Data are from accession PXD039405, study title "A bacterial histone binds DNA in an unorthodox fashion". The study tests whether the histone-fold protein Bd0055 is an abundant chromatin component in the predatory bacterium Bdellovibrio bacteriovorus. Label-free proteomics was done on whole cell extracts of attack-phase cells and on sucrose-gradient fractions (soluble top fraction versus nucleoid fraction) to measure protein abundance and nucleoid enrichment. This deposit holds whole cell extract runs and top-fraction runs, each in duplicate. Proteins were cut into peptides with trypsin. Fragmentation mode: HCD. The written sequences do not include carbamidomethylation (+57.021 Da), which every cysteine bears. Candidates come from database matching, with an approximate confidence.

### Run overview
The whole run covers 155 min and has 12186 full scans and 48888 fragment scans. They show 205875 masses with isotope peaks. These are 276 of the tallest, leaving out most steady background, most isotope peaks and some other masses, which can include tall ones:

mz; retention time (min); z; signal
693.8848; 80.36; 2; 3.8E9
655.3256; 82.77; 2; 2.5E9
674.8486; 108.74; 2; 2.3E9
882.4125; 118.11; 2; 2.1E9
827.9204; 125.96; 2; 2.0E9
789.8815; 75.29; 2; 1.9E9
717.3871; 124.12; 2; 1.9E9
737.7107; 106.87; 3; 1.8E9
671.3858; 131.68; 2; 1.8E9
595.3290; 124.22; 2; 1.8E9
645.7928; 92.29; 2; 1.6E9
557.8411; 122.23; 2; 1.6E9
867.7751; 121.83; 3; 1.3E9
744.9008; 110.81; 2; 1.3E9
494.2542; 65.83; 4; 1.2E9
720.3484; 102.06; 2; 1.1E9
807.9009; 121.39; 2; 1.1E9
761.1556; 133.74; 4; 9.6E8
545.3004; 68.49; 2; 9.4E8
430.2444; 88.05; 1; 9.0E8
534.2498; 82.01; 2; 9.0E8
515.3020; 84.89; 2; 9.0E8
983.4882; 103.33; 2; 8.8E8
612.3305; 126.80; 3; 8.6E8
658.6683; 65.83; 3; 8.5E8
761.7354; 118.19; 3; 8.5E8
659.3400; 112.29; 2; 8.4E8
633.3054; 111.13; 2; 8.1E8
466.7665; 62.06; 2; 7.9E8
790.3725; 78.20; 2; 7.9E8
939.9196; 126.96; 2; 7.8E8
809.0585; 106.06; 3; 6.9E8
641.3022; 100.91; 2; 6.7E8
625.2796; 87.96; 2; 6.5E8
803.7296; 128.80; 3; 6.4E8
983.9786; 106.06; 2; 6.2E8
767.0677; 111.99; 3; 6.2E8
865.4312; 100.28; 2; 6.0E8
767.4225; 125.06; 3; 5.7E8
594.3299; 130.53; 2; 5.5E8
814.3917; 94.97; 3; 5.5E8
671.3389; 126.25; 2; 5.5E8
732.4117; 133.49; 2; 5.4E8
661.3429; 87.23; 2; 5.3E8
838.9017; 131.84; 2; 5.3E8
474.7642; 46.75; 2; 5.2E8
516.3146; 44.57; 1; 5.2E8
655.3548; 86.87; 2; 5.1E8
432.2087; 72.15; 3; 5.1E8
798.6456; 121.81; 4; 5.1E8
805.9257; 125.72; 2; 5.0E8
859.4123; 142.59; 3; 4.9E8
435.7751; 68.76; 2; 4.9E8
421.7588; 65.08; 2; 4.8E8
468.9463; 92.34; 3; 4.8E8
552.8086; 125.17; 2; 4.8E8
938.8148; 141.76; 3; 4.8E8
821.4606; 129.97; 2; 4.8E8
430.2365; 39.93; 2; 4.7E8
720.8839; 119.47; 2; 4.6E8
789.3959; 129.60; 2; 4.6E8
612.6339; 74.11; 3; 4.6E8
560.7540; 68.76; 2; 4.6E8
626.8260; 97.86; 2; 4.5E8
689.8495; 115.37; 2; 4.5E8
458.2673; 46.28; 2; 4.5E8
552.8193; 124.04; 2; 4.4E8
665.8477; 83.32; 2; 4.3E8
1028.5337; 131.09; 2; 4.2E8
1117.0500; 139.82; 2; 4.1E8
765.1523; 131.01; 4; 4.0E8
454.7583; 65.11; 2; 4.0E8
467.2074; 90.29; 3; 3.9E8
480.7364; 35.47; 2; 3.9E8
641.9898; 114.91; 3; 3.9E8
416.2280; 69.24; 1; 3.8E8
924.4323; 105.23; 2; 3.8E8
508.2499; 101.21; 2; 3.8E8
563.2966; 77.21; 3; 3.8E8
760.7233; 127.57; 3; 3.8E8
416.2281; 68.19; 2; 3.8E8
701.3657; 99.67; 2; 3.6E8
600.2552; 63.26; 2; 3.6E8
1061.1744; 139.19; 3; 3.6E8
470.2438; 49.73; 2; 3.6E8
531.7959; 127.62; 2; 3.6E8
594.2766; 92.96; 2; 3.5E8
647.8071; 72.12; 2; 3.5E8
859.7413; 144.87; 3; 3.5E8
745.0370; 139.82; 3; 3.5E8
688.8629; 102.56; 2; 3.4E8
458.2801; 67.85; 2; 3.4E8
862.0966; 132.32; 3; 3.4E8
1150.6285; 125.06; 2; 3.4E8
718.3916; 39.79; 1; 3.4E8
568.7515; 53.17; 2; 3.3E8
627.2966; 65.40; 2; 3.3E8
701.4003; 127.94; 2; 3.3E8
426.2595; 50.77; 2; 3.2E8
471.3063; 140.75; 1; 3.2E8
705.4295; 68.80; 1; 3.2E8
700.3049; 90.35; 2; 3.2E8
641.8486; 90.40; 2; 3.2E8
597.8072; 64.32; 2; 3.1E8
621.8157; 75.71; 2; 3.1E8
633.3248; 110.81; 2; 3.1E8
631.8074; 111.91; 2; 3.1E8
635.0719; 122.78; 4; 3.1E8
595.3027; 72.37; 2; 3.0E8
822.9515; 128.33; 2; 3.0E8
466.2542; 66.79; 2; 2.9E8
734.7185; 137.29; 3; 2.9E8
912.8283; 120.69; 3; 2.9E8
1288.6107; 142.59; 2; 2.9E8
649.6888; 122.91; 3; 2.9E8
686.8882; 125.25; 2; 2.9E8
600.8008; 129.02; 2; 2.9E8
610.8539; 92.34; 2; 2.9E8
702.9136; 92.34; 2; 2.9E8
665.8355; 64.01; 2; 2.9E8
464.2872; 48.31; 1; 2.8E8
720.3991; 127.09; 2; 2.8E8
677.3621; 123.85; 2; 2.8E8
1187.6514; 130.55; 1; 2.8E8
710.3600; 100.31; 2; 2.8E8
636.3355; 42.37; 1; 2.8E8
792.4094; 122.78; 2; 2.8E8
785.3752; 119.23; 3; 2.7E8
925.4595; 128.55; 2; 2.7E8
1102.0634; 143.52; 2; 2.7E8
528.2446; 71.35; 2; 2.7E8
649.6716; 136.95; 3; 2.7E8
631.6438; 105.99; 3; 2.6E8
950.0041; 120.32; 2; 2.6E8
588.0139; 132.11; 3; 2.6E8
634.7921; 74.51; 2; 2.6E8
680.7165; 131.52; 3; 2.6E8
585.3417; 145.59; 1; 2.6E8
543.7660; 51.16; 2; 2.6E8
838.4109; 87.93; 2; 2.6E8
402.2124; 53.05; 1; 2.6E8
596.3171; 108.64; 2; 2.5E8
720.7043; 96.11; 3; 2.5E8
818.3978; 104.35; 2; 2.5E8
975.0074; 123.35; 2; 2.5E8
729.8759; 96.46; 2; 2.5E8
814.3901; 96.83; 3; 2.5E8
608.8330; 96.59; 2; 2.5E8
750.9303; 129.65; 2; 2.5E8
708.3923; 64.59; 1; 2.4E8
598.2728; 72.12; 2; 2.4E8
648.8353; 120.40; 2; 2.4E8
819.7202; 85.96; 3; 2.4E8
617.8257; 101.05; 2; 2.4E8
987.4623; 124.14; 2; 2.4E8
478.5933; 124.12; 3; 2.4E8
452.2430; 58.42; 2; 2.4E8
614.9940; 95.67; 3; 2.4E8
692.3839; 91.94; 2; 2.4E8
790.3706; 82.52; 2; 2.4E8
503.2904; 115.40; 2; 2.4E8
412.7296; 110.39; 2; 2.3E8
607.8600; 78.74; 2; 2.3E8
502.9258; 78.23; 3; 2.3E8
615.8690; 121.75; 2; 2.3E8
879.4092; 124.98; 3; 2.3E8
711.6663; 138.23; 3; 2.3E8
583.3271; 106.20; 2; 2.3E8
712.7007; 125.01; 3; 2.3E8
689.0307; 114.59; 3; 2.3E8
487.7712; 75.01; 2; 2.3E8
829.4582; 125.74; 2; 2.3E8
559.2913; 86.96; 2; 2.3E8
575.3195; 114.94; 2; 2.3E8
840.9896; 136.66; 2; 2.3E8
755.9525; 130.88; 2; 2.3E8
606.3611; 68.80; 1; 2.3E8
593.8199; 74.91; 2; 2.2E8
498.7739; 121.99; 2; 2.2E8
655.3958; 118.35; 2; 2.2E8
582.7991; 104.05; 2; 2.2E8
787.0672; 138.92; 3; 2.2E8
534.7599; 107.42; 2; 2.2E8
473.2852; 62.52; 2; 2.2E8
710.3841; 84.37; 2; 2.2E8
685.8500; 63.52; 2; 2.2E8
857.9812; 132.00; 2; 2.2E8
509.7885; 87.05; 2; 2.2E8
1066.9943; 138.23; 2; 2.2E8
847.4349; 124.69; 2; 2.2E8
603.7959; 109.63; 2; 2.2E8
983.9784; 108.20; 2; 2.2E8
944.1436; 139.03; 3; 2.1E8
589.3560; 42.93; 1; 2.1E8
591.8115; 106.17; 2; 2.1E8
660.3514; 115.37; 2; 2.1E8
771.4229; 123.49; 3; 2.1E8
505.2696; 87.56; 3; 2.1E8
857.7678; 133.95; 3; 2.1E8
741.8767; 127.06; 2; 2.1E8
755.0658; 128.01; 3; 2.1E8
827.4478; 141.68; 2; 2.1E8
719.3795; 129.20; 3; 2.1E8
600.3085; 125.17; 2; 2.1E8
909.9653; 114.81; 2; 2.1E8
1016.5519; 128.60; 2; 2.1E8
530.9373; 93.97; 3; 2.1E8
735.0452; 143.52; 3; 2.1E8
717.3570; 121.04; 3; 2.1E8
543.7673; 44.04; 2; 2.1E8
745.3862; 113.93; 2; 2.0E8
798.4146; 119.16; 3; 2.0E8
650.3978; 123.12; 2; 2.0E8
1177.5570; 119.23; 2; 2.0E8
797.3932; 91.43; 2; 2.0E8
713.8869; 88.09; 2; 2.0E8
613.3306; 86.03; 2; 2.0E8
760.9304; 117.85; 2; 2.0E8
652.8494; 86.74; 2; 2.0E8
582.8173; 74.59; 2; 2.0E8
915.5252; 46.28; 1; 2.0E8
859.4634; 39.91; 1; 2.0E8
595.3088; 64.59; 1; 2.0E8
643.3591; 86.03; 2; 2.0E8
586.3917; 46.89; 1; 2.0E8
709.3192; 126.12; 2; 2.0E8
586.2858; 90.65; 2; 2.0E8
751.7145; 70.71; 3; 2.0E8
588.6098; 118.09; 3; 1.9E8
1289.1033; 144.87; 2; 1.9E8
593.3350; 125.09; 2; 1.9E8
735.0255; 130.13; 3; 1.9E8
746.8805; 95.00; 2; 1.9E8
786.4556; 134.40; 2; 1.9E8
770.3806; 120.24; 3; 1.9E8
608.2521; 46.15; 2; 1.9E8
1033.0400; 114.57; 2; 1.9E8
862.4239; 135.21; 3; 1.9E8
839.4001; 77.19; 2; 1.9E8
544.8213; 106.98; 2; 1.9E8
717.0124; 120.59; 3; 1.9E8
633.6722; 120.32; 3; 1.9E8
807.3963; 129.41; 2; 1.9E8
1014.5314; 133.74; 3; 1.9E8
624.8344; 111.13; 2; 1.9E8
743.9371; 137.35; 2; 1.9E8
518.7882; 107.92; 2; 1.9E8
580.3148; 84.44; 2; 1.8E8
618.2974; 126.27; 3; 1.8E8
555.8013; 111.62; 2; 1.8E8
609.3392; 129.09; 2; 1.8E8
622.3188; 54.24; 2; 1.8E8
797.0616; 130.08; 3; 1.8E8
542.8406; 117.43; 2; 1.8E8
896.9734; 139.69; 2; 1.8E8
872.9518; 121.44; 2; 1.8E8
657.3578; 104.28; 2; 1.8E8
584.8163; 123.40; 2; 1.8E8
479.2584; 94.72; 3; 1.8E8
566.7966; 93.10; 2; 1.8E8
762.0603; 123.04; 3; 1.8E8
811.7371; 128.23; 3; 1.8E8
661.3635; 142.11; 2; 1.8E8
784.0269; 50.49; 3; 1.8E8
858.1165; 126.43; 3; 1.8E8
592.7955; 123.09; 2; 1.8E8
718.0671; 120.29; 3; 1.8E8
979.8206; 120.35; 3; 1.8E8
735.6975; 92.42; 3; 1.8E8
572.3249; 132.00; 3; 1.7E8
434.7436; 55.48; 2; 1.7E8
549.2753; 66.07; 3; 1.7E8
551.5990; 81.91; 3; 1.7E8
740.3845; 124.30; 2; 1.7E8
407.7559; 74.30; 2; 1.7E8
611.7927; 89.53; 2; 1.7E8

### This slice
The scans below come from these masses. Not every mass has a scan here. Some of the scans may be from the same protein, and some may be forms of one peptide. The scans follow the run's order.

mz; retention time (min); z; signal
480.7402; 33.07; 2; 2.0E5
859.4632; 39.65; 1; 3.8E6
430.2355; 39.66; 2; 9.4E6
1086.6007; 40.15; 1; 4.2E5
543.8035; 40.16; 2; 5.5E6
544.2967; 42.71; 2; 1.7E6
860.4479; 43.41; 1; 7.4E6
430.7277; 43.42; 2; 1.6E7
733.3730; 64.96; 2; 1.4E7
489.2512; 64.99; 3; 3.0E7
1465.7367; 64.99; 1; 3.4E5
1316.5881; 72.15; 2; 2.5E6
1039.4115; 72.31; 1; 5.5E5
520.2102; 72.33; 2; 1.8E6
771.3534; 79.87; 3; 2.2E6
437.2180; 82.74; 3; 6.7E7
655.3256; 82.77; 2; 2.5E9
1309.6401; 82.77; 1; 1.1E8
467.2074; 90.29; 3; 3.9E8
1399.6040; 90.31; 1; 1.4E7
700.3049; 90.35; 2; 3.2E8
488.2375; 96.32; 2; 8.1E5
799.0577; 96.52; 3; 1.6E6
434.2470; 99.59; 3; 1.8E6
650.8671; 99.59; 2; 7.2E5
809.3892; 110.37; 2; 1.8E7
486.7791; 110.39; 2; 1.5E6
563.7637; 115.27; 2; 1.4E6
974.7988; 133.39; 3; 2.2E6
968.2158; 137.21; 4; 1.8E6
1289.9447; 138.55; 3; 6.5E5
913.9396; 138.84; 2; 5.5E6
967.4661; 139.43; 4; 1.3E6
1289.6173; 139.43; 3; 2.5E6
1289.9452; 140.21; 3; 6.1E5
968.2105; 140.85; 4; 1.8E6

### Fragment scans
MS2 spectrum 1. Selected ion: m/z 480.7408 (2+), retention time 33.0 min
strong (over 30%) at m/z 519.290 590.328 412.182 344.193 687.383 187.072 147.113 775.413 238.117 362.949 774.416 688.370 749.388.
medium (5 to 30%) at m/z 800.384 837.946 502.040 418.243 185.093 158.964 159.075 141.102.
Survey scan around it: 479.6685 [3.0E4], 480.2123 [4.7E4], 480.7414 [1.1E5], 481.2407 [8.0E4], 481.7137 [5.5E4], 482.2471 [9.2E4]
Interpreted peaks: 418.243 y4, 519.290 y5, 590.328 y6, 687.383 y7, 344.193 y7++, 774.416 y8, 187.072 b2, 159.075 a2, 185.093 internal SP
Peptide call: GESPATTAAR, firm

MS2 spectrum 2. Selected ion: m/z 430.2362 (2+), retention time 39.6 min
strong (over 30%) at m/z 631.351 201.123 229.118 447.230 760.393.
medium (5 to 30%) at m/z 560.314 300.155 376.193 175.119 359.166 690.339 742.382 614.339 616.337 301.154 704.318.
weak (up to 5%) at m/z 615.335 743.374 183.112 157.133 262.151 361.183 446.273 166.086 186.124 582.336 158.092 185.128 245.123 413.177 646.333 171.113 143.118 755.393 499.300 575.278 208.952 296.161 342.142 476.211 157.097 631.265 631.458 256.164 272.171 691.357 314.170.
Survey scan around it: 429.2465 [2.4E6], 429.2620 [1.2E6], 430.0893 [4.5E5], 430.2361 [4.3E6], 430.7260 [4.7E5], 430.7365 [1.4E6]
Interpreted peaks: 175.119 y1, 262.151 y2, 376.193 y3, 447.230 y4, 560.314 y5, 631.351 y6, 760.393 y7, 229.118 b2, 300.155 b3, 158.092 y1-NH3, 245.123 y2-NH3, 359.166 y3-NH3, 742.382 y7-H2O, 743.374 y7-NH3, 201.123 a2, 157.133 internal AL-CO, 185.128 internal AL, 256.164 internal ALA, 296.161 internal EAL-H2O, 314.170 internal EAL
Peptide call: VEALANSR, firm

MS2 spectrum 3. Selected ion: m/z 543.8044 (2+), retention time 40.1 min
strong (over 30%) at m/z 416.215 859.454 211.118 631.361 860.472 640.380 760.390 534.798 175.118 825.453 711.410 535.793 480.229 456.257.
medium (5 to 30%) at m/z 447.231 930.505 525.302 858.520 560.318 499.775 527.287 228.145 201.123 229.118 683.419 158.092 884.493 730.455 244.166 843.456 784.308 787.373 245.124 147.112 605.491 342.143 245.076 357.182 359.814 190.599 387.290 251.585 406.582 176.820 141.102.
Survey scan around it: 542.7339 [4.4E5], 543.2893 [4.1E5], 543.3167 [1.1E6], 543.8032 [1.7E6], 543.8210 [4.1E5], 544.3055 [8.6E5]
Relative to scan 2, the neutral mass is about 227.14 Da heavier. The peaks in common include that scan's y1, y4, y5, y6 and y7. Moved by the same mass: scan 2's b2 to 456.257 (b4 here), b3 to 527.287 (b5 here).
Interpreted peaks: 175.118 y1, 447.231 y4, 560.318 y5, 631.361 y6, 760.390 y7, 859.454 y8, 228.145 b2, 456.257 b4, 527.287 b5, 640.380 b6, 711.410 b7, 825.453 b8, 158.092 y1-NH3, 245.124 y2-NH3, 499.775 y9-NH3++, 211.118 b2-NH3, 683.419 a7, 534.798 prec-H2O++, 201.123 internal VE-CO, 229.118 internal VE
Peptide call: ARVEALANSR, firm

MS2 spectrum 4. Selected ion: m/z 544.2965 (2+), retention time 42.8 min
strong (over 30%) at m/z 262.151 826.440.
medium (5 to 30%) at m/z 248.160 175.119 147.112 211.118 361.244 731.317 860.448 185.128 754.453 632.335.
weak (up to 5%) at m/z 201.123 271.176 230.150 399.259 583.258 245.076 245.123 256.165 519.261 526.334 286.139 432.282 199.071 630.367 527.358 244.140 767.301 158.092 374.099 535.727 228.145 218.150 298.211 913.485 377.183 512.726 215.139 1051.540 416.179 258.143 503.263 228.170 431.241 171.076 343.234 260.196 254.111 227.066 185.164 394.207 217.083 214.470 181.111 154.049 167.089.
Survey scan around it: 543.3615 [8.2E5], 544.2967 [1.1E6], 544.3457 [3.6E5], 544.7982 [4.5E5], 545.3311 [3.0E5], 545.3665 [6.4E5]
Against scan 3, the neutral mass is about 0.98 Da heavier. Shared peaks include scan 3's b2 and y1. Moved by the same mass: that scan's b8 to 826.440, y6 to 632.335, y8 to 860.448.
Interpreted peaks: 175.119 y1, 262.151 y2, 632.335 y6, 860.448 y8, 228.145 b2, 826.440 b8, 158.092 y1-NH3, 244.140 y2-H2O, 245.123 y2-NH3, 211.118 b2-NH3, 185.128 internal AL, 256.165 internal ALA
Peptide call: ARVEALAN(deam)SR, firm

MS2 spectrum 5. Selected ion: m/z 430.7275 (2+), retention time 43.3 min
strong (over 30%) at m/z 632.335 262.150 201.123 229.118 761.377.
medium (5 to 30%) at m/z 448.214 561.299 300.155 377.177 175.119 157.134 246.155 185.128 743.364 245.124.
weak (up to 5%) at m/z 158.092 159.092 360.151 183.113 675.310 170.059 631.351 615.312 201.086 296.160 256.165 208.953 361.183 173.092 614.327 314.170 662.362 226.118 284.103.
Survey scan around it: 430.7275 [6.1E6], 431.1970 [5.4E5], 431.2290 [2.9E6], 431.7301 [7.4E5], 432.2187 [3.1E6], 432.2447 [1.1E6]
Against scan 2, the neutral mass is about 0.98 Da heavier. Recurring here: that scan's b2, b3, y1 and y2. Moved by the same mass: scan 2's y3 to 377.177, y4 to 448.214, y5 to 561.299, y6 to 632.335, y7 to 761.377.
Interpreted peaks: 175.119 y1, 262.150 y2, 377.177 y3, 448.214 y4, 561.299 y5, 632.335 y6, 761.377 y7, 229.118 b2, 300.155 b3, 158.092 y1-NH3, 245.124 y2-NH3, 360.151 y3-NH3, 614.327 y6-H2O, 615.312 y6-NH3, 743.364 y7-H2O, 201.123 a2, 157.134 internal AL-CO, 173.092 internal EA-CO, 185.128 internal AL, 201.086 internal EA, 256.165 internal ALA, 296.160 internal EAL-H2O, 314.170 internal EAL
Peptide call: VEALAN(deam)SR, firm

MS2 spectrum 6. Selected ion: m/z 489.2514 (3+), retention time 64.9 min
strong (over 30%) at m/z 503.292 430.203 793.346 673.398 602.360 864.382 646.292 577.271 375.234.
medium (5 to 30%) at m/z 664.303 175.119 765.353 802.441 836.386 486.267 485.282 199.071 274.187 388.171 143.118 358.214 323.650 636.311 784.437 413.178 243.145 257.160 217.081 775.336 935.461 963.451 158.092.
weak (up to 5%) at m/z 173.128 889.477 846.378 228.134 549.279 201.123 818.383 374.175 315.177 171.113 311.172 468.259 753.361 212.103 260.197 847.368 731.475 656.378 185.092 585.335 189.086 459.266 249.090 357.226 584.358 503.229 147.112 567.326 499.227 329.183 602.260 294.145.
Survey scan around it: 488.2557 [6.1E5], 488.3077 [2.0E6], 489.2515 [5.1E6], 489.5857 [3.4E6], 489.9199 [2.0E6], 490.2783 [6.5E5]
Interpreted peaks: 175.119 y1, 274.187 y2, 375.234 y3, 503.292 y4, 602.360 y5, 673.398 y6, 802.441 y7, 889.477 y8, 315.177 b3, 158.092 b3++, 430.203 b4, 577.271 b5, 664.303 b6, 793.346 b7, 864.382 b8, 963.451 b9, 257.160 y2-NH3, 357.226 y3-H2O, 485.282 y4-H2O, 486.267 y4-NH3, 243.145 y4-H2O++, 585.335 y5-NH3, 656.378 y6-NH3, 784.437 y7-H2O, 413.178 b4-NH3, 646.292 b6-H2O, 323.650 b6-H2O++, 775.336 b7-H2O, 388.171 b7-H2O++, 846.378 b8-H2O, 549.279 a5, 636.311 a6, 765.353 a7, 836.386 a8, 935.461 a9, 143.118 internal AV-CO, 171.113 internal AV, 173.128 internal TV-CO, 189.086 internal SE-CO, 199.071 internal SE-H2O, 201.123 internal TV, 217.081 internal SE, 228.134 internal VQ, 311.172 internal VQT-H2O, 329.183 internal VQT
Peptide call: RSADFSEAVQTVR, firm

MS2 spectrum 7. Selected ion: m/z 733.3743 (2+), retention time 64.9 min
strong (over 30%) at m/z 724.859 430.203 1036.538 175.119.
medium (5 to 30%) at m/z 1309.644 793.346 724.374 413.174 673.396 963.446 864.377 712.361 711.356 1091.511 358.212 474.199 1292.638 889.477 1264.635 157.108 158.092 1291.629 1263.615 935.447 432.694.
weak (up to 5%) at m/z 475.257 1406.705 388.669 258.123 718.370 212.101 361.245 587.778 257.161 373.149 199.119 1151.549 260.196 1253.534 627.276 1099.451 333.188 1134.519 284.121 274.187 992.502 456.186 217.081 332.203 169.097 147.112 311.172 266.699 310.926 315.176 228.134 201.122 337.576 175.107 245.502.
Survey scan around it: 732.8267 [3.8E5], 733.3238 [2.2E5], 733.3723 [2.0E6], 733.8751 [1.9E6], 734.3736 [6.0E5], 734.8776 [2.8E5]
The same neutral mass as scan 6, at another charge and at about the same time. Shared peaks include scan 6's b4, b7, b8, b9, y1, y2, y6 and y8.
Interpreted peaks: 175.119 y1, 274.187 y2, 673.396 y6, 889.477 y8, 1036.538 y9, 1151.549 y10, 1309.644 y12, 315.176 b3, 430.203 b4, 793.346 b7, 864.377 b8, 432.694 b8++, 963.446 b9, 1091.511 b10, 1291.629 b12, 157.108 y1-H2O, 158.092 y1-NH3, 257.161 y2-NH3, 358.212 y3-NH3, 413.174 b4-NH3, 388.669 b7-NH3++, 587.778 b11-H2O++, 724.374 prec-H2O++, 724.859 prec-NH3++, 201.122 internal TV, 217.081 internal SE, 228.134 internal VQ
Peptide call: RSADFSEAVQTVR, firm

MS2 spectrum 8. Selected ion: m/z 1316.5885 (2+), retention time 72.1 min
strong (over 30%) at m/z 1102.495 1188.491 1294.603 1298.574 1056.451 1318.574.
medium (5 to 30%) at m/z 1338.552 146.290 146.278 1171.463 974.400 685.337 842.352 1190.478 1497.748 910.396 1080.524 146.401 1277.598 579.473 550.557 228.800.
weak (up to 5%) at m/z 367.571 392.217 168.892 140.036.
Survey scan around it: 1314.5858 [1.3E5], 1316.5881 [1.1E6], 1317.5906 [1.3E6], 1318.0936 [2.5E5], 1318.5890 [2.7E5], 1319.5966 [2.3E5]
Interpreted peaks: none
Peptide call: unknown

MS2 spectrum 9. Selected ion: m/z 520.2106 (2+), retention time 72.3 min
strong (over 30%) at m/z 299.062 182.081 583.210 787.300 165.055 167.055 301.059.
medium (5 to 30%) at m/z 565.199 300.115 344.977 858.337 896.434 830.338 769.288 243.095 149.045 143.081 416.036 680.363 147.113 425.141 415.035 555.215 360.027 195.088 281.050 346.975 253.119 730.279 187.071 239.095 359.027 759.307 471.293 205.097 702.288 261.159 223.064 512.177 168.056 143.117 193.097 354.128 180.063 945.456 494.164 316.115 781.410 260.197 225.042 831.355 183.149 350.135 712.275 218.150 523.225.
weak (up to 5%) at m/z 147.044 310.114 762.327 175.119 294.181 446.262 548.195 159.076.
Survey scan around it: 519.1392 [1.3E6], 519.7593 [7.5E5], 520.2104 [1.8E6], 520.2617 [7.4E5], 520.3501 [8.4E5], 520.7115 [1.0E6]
Interpreted peaks: 182.081 y1, 253.119 y2, 195.088 b2, 310.114 b3, 425.141 b4, 512.177 b5, 583.210 b6, 730.279 b7, 787.300 b8, 858.337 b9, 494.164 b5-H2O, 565.199 b6-H2O, 712.275 b7-H2O, 769.288 b8-H2O, 555.215 a6, 702.288 a7, 759.307 a8, 830.338 a9
Peptide call: HGDDSAFGAY, firm

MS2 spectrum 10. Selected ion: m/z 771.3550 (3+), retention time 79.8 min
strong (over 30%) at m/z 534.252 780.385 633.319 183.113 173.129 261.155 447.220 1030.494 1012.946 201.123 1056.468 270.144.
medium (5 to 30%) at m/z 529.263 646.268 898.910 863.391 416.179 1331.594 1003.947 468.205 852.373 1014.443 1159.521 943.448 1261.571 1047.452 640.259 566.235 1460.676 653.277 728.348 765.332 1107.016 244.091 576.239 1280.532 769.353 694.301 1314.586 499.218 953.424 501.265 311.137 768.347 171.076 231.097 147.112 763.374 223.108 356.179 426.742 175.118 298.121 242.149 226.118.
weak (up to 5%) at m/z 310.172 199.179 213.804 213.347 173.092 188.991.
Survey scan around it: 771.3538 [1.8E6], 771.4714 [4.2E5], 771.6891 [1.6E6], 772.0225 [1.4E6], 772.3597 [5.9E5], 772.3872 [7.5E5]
Interpreted peaks: 147.112 y1, 261.155 y2, 447.220 y4, 534.252 y5, 633.319 y6, 780.385 y7, 943.448 y8, 1030.494 y9, 1159.521 y10, 1331.594 y12, 863.391 y15++, 898.910 y16++, 1012.946 y18++, 1056.468 y19++, 201.123 b2, 1314.586 y12-NH3, 1003.947 y18-H2O++, 1047.452 y19-H2O++, 183.113 b2-H2O, 270.144 b3-H2O, 953.424 b18-NH3++, 173.129 a2, 173.092 internal AT, 231.097 internal TE, 244.091 internal EN, 311.137 internal YF, 566.235 internal PMAHE, 694.301 internal PMAHEQ
Peptide call: VTSPMAHEQATESYFVSGENK, firm

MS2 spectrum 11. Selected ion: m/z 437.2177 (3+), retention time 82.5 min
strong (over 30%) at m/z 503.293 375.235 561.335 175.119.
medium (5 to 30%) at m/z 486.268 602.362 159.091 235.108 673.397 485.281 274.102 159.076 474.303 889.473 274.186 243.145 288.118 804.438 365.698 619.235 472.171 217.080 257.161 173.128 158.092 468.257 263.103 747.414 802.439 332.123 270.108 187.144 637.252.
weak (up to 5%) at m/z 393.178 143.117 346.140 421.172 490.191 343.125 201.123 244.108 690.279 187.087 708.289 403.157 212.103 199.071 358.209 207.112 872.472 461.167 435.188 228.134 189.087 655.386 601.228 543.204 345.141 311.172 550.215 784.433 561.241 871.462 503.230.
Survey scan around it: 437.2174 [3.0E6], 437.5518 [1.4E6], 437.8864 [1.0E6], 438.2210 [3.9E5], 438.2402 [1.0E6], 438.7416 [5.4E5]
Relative to scan 6, this peptide measures about 156.10 Da lighter. Recurring here: that scan's y1, y2, y3, y4, y5, y6, y7 and y8. Shifted by that mass: scan 6's b3 to 159.076 (b2 here), b4 to 274.102 (b3 here), b5 to 421.172 (b4 here), b7 to 637.252 (b6 here), b8 to 708.289 (b7 here).
Interpreted peaks: 175.119 y1, 274.186 y2, 375.235 y3, 503.293 y4, 602.362 y5, 673.397 y6, 802.439 y7, 889.473 y8, 159.076 b2, 274.102 b3, 421.172 b4, 637.252 b6, 708.289 b7, 158.092 y1-NH3, 257.161 y2-NH3, 358.209 y3-NH3, 485.281 y4-H2O, 486.268 y4-NH3, 243.145 y4-H2O++, 655.386 y6-H2O, 784.433 y7-H2O, 871.462 y8-H2O, 403.157 b4-H2O, 490.191 b5-H2O, 619.235 b6-H2O, 690.279 b7-H2O, 393.178 a4, 173.128 internal TV-CO, 189.087 internal SE-CO, 199.071 internal SE-H2O, 201.123 internal TV, 207.112 internal FS-CO, 217.080 internal SE, 228.134 internal VQ, 235.108 internal FS, 263.103 internal DF, 270.108 internal SEA-H2O, 288.118 internal SEA, 435.188 internal FSEA
Peptide call: SADFSEAVQTVR, firm

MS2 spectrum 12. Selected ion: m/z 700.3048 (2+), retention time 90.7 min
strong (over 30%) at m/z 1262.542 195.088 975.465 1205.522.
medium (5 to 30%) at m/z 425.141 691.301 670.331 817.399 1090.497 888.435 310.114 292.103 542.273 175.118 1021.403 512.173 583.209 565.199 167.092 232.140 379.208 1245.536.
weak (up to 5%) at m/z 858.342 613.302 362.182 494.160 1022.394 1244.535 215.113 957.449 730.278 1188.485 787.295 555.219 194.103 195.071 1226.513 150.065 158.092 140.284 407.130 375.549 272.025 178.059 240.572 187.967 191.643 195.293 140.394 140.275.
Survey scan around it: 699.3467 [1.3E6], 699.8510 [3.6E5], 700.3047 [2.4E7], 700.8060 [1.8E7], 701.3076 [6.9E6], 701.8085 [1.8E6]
Compared with scan 9, this peptide measures about 360.19 Da heavier. Shared peaks include that scan's b2, b3, b4, b5, b6, b7, b8 and b9. Moved by the same mass: scan 9's y1 to 542.273 (y4 here).
Interpreted peaks: 175.118 y1, 232.140 y2, 379.208 y3, 542.273 y4, 670.331 y6, 817.399 y7, 888.435 y8, 975.465 y9, 1090.497 y10, 1205.522 y11, 1262.542 y12, 195.088 b2, 310.114 b3, 425.141 b4, 512.173 b5, 583.209 b6, 730.278 b7, 787.295 b8, 858.342 b9, 1021.403 b10, 158.092 y1-NH3, 215.113 y2-NH3, 362.182 y3-NH3, 957.449 y9-H2O, 1188.485 y11-NH3, 1244.535 y12-H2O, 292.103 b3-H2O, 407.130 b4-H2O, 494.160 b5-H2O, 565.199 b6-H2O, 167.092 a2, 555.219 a6, 691.301 prec-H2O++
Peptide call: HGDDSAFGAYFGR, firm

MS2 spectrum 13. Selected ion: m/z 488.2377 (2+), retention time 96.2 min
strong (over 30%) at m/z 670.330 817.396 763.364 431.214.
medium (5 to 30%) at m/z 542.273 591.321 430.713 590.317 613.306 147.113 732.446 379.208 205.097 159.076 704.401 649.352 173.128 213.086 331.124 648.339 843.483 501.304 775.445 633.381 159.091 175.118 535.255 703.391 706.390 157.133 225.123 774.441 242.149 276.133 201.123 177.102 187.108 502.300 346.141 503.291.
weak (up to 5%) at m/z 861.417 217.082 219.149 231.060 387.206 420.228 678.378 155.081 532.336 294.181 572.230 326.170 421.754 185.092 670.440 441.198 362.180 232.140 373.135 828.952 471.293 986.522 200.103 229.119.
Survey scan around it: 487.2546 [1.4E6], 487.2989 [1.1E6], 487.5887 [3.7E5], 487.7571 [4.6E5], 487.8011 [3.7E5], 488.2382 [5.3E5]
Relative to scan 12, this peptide measures about 424.13 Da lighter. The peaks in common include that scan's y1, y2, y3, y4, y6 and y7. Moved by the same mass: scan 12's b6 to 159.076 (b2 here).
Interpreted peaks: 175.118 y1, 232.140 y2, 379.208 y3, 542.273 y4, 613.306 y5, 670.330 y6, 817.396 y7, 159.076 b2, 362.180 y3-NH3, 276.133 internal AFG
Peptide call: SAFGAYFGR, firm

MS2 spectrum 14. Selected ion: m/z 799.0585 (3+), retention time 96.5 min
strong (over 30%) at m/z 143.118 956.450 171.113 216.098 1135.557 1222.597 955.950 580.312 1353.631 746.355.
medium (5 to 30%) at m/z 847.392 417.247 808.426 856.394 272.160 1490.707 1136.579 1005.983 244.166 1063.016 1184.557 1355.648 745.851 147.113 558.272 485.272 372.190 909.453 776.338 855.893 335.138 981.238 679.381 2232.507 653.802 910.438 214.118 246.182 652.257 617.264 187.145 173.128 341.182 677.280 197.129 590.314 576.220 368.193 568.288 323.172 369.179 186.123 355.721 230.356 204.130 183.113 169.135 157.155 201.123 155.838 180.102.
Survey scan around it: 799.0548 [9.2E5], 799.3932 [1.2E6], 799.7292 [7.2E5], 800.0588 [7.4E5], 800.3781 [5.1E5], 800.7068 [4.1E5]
Interpreted peaks: 147.113 y1, 246.182 y2, 417.247 y4, 580.312 y5, 679.381 y6, 808.426 y7, 171.113 b2, 272.160 b3, 485.272 b5, 368.193 b4-H2O, 369.179 b4-NH3, 143.118 a2, 244.166 a3, 335.138 internal YGN
Peptide call: GLTNVTVGYHVSPEMEVYGNVK via the M+2 peak, tentative; else GLTN(deam)VTVGYHVSPEMEVYGNVK via the M+1 peak, tentative

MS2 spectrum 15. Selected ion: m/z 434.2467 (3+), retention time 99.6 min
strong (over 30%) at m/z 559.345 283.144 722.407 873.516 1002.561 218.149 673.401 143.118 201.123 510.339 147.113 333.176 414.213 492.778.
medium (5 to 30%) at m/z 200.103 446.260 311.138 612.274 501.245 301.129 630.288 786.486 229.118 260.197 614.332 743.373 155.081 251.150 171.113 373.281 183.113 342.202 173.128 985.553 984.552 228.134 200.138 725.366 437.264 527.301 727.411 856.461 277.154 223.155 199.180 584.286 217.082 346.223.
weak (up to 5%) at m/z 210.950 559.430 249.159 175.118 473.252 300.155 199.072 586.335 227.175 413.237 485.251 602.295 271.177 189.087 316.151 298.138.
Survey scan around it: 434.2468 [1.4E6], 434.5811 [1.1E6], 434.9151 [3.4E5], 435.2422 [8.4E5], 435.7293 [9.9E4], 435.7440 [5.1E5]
Interpreted peaks: 147.113 y1, 260.197 y2, 373.281 y3, 510.339 y4, 673.401 y5, 786.486 y6, 873.516 y7, 437.264 y7++, 1002.561 y8, 200.103 b3, 984.552 y8-H2O, 492.778 y8-H2O++, 228.134 internal GAV, 298.138 internal VES-H2O, 300.155 internal AVE, 316.151 internal VES, 414.213 internal LYH, 501.245 internal SLYH, 527.301 internal LYHI, 985.553 y8-H2O 13C
Peptide call: AGAVESLYHILK, firm
Likely co-fragmented peptide: FYLIDAK, charge 2, m/z 435.24; its peaks: 218.149 y2, 311.138 b2, 333.176 y3, 446.260 y4, 559.345 y5, 722.407 y6

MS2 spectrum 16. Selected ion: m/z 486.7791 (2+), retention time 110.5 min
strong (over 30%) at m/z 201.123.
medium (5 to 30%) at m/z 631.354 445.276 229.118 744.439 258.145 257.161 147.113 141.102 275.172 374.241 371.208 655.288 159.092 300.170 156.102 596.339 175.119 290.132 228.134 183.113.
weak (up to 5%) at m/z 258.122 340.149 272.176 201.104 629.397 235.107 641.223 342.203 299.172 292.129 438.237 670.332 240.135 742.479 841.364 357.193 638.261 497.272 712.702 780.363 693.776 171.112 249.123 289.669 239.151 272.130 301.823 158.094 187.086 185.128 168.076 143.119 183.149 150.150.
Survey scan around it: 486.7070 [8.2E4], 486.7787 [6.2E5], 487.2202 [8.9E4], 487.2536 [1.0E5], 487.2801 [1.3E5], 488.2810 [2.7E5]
Interpreted peaks: 147.113 y1, 275.172 y2, 374.241 y3, 445.276 y4, 631.354 y5, 744.439 y6, 229.118 b2, 342.203 b3, 257.161 y2-H2O, 258.145 y2-NH3, 201.123 a2, 143.119 internal AV-CO, 171.112 internal AV, 228.134 internal VQ, 258.122 internal WA, 272.176 internal LW-CO, 299.172 internal AVQ, 300.170 internal LW, 357.193 internal WAV, 371.208 internal LWA, 159.092 imm. W
Peptide call: DILWAVQK, firm

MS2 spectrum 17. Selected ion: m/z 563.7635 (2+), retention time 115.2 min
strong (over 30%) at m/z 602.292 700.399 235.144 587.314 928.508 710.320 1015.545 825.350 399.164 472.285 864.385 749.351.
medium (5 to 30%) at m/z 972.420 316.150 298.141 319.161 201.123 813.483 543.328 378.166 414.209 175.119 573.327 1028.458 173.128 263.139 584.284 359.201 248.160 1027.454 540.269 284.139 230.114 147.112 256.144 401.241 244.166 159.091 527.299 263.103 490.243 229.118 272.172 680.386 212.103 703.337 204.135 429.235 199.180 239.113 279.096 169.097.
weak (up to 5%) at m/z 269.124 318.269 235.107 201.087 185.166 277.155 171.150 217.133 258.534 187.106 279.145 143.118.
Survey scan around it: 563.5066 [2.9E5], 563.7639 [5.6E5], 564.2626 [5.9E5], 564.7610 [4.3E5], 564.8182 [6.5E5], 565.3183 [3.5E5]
Interpreted peaks: 147.112 y1, 204.135 y2, 319.161 y3, 602.292 y5, 749.351 y6, 864.385 y7, 1027.454 y8, 263.139 b2, 378.166 b3, 187.106 y2-NH3, 584.284 y5-H2O, 235.144 a2, 399.164 internal PWD, 159.091 imm. W
Peptide call: VYDFPWDGK, firm

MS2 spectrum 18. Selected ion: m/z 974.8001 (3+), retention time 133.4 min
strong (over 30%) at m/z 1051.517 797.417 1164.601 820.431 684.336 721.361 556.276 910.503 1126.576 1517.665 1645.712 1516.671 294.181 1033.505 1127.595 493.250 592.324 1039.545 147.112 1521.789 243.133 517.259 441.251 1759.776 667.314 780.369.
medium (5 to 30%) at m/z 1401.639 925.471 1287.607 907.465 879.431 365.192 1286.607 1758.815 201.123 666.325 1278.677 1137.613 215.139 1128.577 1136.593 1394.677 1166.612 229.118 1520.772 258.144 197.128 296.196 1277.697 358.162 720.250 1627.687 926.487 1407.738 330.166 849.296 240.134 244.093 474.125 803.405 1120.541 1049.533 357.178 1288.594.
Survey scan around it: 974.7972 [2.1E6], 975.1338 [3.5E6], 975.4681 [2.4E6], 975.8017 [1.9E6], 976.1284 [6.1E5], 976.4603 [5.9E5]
Interpreted peaks: 147.112 y1, 294.181 y2, 441.251 y3, 556.276 y4, 684.336 y5, 797.417 y6, 910.503 y7, 1039.545 y8, 1126.576 y9, 1286.607 y10, 1401.639 y11, 1516.671 y12, 1645.712 y13, 365.192 b3, 493.250 b4, 592.324 b5, 721.361 b6, 820.431 b7, 907.465 b8, 1051.517 b10, 1164.601 b11, 1277.697 b12, 666.325 y5-H2O, 667.314 y5-NH3, 1627.687 y13-H2O, 803.405 b7-NH3, 1033.505 b10-H2O, 517.259 b10-H2O++, 201.123 internal VE-CO, 215.139 internal LE-CO, 229.118 internal VE, 240.134 internal SGI-H2O, 243.133 internal LE, 244.093 internal QD, 258.144 internal SGI, 330.166 internal SEL, 357.178 internal QVE, 358.162 internal LED, 1287.607 y10 13C, 1517.665 y12 13C
Peptide call: LNHQVEVSSGILEDDCSELLQDFFK, firm

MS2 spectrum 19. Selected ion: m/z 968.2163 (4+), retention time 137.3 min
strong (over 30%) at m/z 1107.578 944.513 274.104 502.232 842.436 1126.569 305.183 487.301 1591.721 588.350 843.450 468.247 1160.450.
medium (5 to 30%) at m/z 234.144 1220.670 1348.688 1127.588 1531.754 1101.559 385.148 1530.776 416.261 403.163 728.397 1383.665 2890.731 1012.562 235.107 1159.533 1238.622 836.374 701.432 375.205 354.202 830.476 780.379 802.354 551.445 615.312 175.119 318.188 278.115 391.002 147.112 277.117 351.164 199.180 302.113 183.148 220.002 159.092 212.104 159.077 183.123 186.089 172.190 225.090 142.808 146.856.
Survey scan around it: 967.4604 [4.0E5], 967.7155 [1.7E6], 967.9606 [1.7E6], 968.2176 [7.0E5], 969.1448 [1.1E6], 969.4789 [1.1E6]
Interpreted peaks: 147.112 y1, 234.144 y2, 305.183 y3, 468.247 y4, 615.312 y5, 728.397 y6, 842.436 y7, 1012.562 y9, 1126.569 y10, 1383.665 y12, 1530.776 y13, 159.077 b2, 274.104 b3, 1591.721 b15, 403.163 b4-H2O, 836.374 b16-NH3++, 502.232 internal PAFAD
Peptide call: SADFSEAVQTVRDANPAFADLMFEQNGLNLFYASK via the M+3 peak, good

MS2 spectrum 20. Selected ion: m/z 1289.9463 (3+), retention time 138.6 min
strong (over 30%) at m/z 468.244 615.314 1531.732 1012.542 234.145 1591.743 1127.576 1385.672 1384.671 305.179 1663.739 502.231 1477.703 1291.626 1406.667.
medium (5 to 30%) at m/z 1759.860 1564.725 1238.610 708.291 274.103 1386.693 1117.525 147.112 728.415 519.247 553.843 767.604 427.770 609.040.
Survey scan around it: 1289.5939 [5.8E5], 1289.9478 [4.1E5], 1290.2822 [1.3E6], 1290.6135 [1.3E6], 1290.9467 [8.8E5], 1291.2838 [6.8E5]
Interpreted peaks: 147.112 y1, 234.145 y2, 305.179 y3, 468.244 y4, 615.314 y5, 1012.542 y9, 1127.576 y10, 1384.671 y12, 1531.732 y13, 274.103 b3, 708.291 b7, 1291.626 b12, 1406.667 b13, 1477.703 b14, 1591.743 b15, 1238.610 y11-NH3, 1117.525 b11-H2O, 502.231 internal PAFAD, 1385.672 y12 13C
Peptide call: SADFSEAVQTVRDANPAFADLMFEQN(deam)GLNLFYASK, good

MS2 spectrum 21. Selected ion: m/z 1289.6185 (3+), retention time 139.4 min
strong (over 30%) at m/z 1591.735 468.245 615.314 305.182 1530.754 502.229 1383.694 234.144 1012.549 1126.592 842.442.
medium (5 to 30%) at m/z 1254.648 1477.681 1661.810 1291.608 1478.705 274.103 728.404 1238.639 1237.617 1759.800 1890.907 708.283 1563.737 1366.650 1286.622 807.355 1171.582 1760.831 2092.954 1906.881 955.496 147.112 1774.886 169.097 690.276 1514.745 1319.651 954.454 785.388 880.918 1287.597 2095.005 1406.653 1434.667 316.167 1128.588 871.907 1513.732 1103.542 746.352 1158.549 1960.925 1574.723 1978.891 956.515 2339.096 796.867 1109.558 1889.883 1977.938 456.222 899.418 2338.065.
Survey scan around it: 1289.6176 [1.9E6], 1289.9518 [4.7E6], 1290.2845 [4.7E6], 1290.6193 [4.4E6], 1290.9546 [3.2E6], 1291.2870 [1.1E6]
Relative to scan 20, the neutral mass is about 0.98 Da lighter. Recurring here: scan 20's b14, b15, y1, y2, y3, y4, y5 and y9. Shifted by that mass: scan 20's y10 to 1126.592, y12 to 1383.694, y13 to 1530.754.
Interpreted peaks: 147.112 y1, 234.144 y2, 305.182 y3, 468.245 y4, 615.314 y5, 728.404 y6, 842.442 y7, 1012.549 y9, 1126.592 y10, 1254.648 y11, 1383.694 y12, 1530.754 y13, 1661.810 y14, 1774.886 y15, 1889.883 y16, 1960.925 y17, 1366.650 y24++, 274.103 b3, 708.283 b7, 807.355 b8, 1291.608 b12, 1406.653 b13, 1477.681 b14, 1591.735 b15, 1759.800 b17, 1906.881 b18, 1977.938 b19, 2092.954 b20, 1103.542 b21++, 1109.558 y10-NH3, 1237.617 y11-NH3, 1513.732 y13-NH3, 690.276 b7-H2O, 1574.723 b15-NH3, 871.907 b17-NH3++, 1563.737 a15, 169.097 internal PA, 316.167 internal PAF, 502.229 internal PAFAD, 1514.745 y13-NH3 13C
Peptide call: SADFSEAVQTVRDANPAFADLMFEQNGLNLFYASK, firm

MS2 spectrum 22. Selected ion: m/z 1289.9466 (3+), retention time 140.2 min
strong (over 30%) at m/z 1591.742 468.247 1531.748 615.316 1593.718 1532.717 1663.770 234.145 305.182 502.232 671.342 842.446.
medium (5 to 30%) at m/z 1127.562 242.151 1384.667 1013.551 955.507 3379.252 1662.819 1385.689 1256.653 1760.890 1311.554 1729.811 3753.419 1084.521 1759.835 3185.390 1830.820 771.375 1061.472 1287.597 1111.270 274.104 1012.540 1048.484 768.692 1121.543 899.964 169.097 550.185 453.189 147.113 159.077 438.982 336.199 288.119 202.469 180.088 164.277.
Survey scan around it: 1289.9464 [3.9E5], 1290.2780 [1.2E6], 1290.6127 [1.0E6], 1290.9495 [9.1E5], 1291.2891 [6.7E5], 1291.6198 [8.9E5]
Same precursor as scan 20, but 2 min later. The peaks in common include that scan's y2, y3, y4, y5, y9, y10, y12 and y13.
Interpreted peaks: 147.113 y1, 234.145 y2, 305.182 y3, 468.247 y4, 615.316 y5, 842.446 y7, 1012.540 y9, 1127.562 y10, 1384.667 y12, 1531.748 y13, 159.077 b2, 274.104 b3, 1591.742 b15, 1759.835 b17, 169.097 internal PA, 288.119 internal SEA, 502.232 internal PAFAD
Peptide call: SADFSEAVQTVRDANPAFADLMFEQN(deam)GLNLFYASK, good

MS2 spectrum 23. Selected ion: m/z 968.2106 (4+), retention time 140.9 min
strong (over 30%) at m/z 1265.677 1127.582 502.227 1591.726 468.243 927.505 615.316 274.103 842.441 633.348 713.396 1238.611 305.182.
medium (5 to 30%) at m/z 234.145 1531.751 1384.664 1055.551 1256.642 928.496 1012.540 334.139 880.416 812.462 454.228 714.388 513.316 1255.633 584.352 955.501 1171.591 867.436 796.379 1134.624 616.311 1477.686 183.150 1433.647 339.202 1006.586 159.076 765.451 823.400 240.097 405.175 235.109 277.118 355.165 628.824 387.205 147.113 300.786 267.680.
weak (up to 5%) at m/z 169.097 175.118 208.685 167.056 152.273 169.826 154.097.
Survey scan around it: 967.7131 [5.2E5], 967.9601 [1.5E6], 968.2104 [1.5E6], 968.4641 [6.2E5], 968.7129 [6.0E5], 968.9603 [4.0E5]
Interpreted peaks: 147.113 y1, 234.145 y2, 305.182 y3, 468.243 y4, 615.316 y5, 842.441 y7, 1012.540 y9, 1127.582 y10, 1255.633 y11, 1384.664 y12, 1531.751 y13, 159.076 b2, 274.103 b3, 1477.686 b14, 1591.726 b15, 796.379 b15++, 880.416 b17++, 1238.611 y11-NH3, 169.097 internal PA, 235.109 internal FS, 277.118 internal FE, 334.139 internal ADF, 387.205 internal PAFA, 405.175 internal FEQ, 502.227 internal PAFAD, 1256.642 y11 13C
Peptide call: SADFSEAVQTVRDANPAFADLMFEQN(deam)GLNLFYASK via the M+2 peak, good

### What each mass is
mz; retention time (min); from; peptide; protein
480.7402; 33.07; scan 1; GESPATTAAR; tadA
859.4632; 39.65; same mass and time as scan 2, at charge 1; VEALANSR; Major outer membrane protein (Q6MQN4)
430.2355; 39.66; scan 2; VEALANSR; Major outer membrane protein (Q6MQN4)
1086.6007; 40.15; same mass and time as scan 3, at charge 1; ARVEALANSR; Major outer membrane protein (Q6MQN4)
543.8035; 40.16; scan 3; ARVEALANSR; Major outer membrane protein (Q6MQN4)
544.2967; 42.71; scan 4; ARVEALAN(deam)SR; Major outer membrane protein (Q6MQN4)
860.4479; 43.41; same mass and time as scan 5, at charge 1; VEALAN(deam)SR; Major outer membrane protein (Q6MQN4)
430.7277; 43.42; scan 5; VEALAN(deam)SR; Major outer membrane protein (Q6MQN4)
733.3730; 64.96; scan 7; RSADFSEAVQTVR; Major outer membrane protein (Q6MQN4)
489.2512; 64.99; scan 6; RSADFSEAVQTVR; Major outer membrane protein (Q6MQN4)
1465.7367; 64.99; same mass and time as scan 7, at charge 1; RSADFSEAVQTVR; Major outer membrane protein (Q6MQN4)
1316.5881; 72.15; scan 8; unknown; -
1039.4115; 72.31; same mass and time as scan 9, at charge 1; HGDDSAFGAY; Major outer membrane protein (Q6MQN4)
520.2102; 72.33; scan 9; HGDDSAFGAY; Major outer membrane protein (Q6MQN4)
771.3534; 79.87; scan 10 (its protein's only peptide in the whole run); VTSPMAHEQATESYFVSGENK; Uncharacterized protein (Q6MNX4) (rests on one peptide)
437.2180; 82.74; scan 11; SADFSEAVQTVR; Major outer membrane protein (Q6MQN4)
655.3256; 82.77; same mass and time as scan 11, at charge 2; SADFSEAVQTVR; Major outer membrane protein (Q6MQN4)
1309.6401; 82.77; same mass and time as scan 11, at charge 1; SADFSEAVQTVR; Major outer membrane protein (Q6MQN4)
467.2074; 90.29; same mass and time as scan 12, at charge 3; HGDDSAFGAYFGR; Major outer membrane protein (Q6MQN4)
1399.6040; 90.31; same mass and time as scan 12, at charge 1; HGDDSAFGAYFGR; Major outer membrane protein (Q6MQN4)
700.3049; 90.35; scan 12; HGDDSAFGAYFGR; Major outer membrane protein (Q6MQN4)
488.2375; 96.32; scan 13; SAFGAYFGR; Major outer membrane protein (Q6MQN4)
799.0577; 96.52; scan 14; GLTNVTVGYHVSPEMEVYGNVK via the M+2 peak (uncertain); a variant or close relative of Major outer membrane protein (Q6MQN4)
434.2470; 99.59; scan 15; AGAVESLYHILK; tadA
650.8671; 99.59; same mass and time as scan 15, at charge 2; AGAVESLYHILK; tadA
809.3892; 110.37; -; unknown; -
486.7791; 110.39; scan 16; DILWAVQK; tadA
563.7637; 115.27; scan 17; VYDFPWDGK; tadA
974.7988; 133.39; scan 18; LNHQVEVSSGILEDDCSELLQDFFK; tadA
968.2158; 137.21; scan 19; SADFSEAVQTVRDANPAFADLMFEQNGLNLFYASK via the M+3 peak; Major outer membrane protein (Q6MQN4)
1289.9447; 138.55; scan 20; SADFSEAVQTVRDANPAFADLMFEQN(deam)GLNLFYASK; Major outer membrane protein (Q6MQN4)
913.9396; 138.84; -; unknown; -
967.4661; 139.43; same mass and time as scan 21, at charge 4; SADFSEAVQTVRDANPAFADLMFEQNGLNLFYASK; Major outer membrane protein (Q6MQN4)
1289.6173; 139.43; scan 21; SADFSEAVQTVRDANPAFADLMFEQNGLNLFYASK; Major outer membrane protein (Q6MQN4)
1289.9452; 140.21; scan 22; SADFSEAVQTVRDANPAFADLMFEQN(deam)GLNLFYASK; Major outer membrane protein (Q6MQN4)
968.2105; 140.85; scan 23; SADFSEAVQTVRDANPAFADLMFEQN(deam)GLNLFYASK via the M+2 peak; Major outer membrane protein (Q6MQN4)

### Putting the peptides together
- Scans 1, 15, 16, 17 and 18: 5 peptides of tRNA-specific adenosine deaminase (tadA, Q6MR63). These scans cover residues 110-121, 125-149, 203-212, 233-241 and 290-297 of its 313 residues.
- Scans 2, 3, 4, 5, 6, 7, 9, 11, 12, 13, 14, 19, 20, 21, 22 and 23: 9 peptides of Major outer membrane protein (Bd0427, Q6MQN4) or of its close relatives.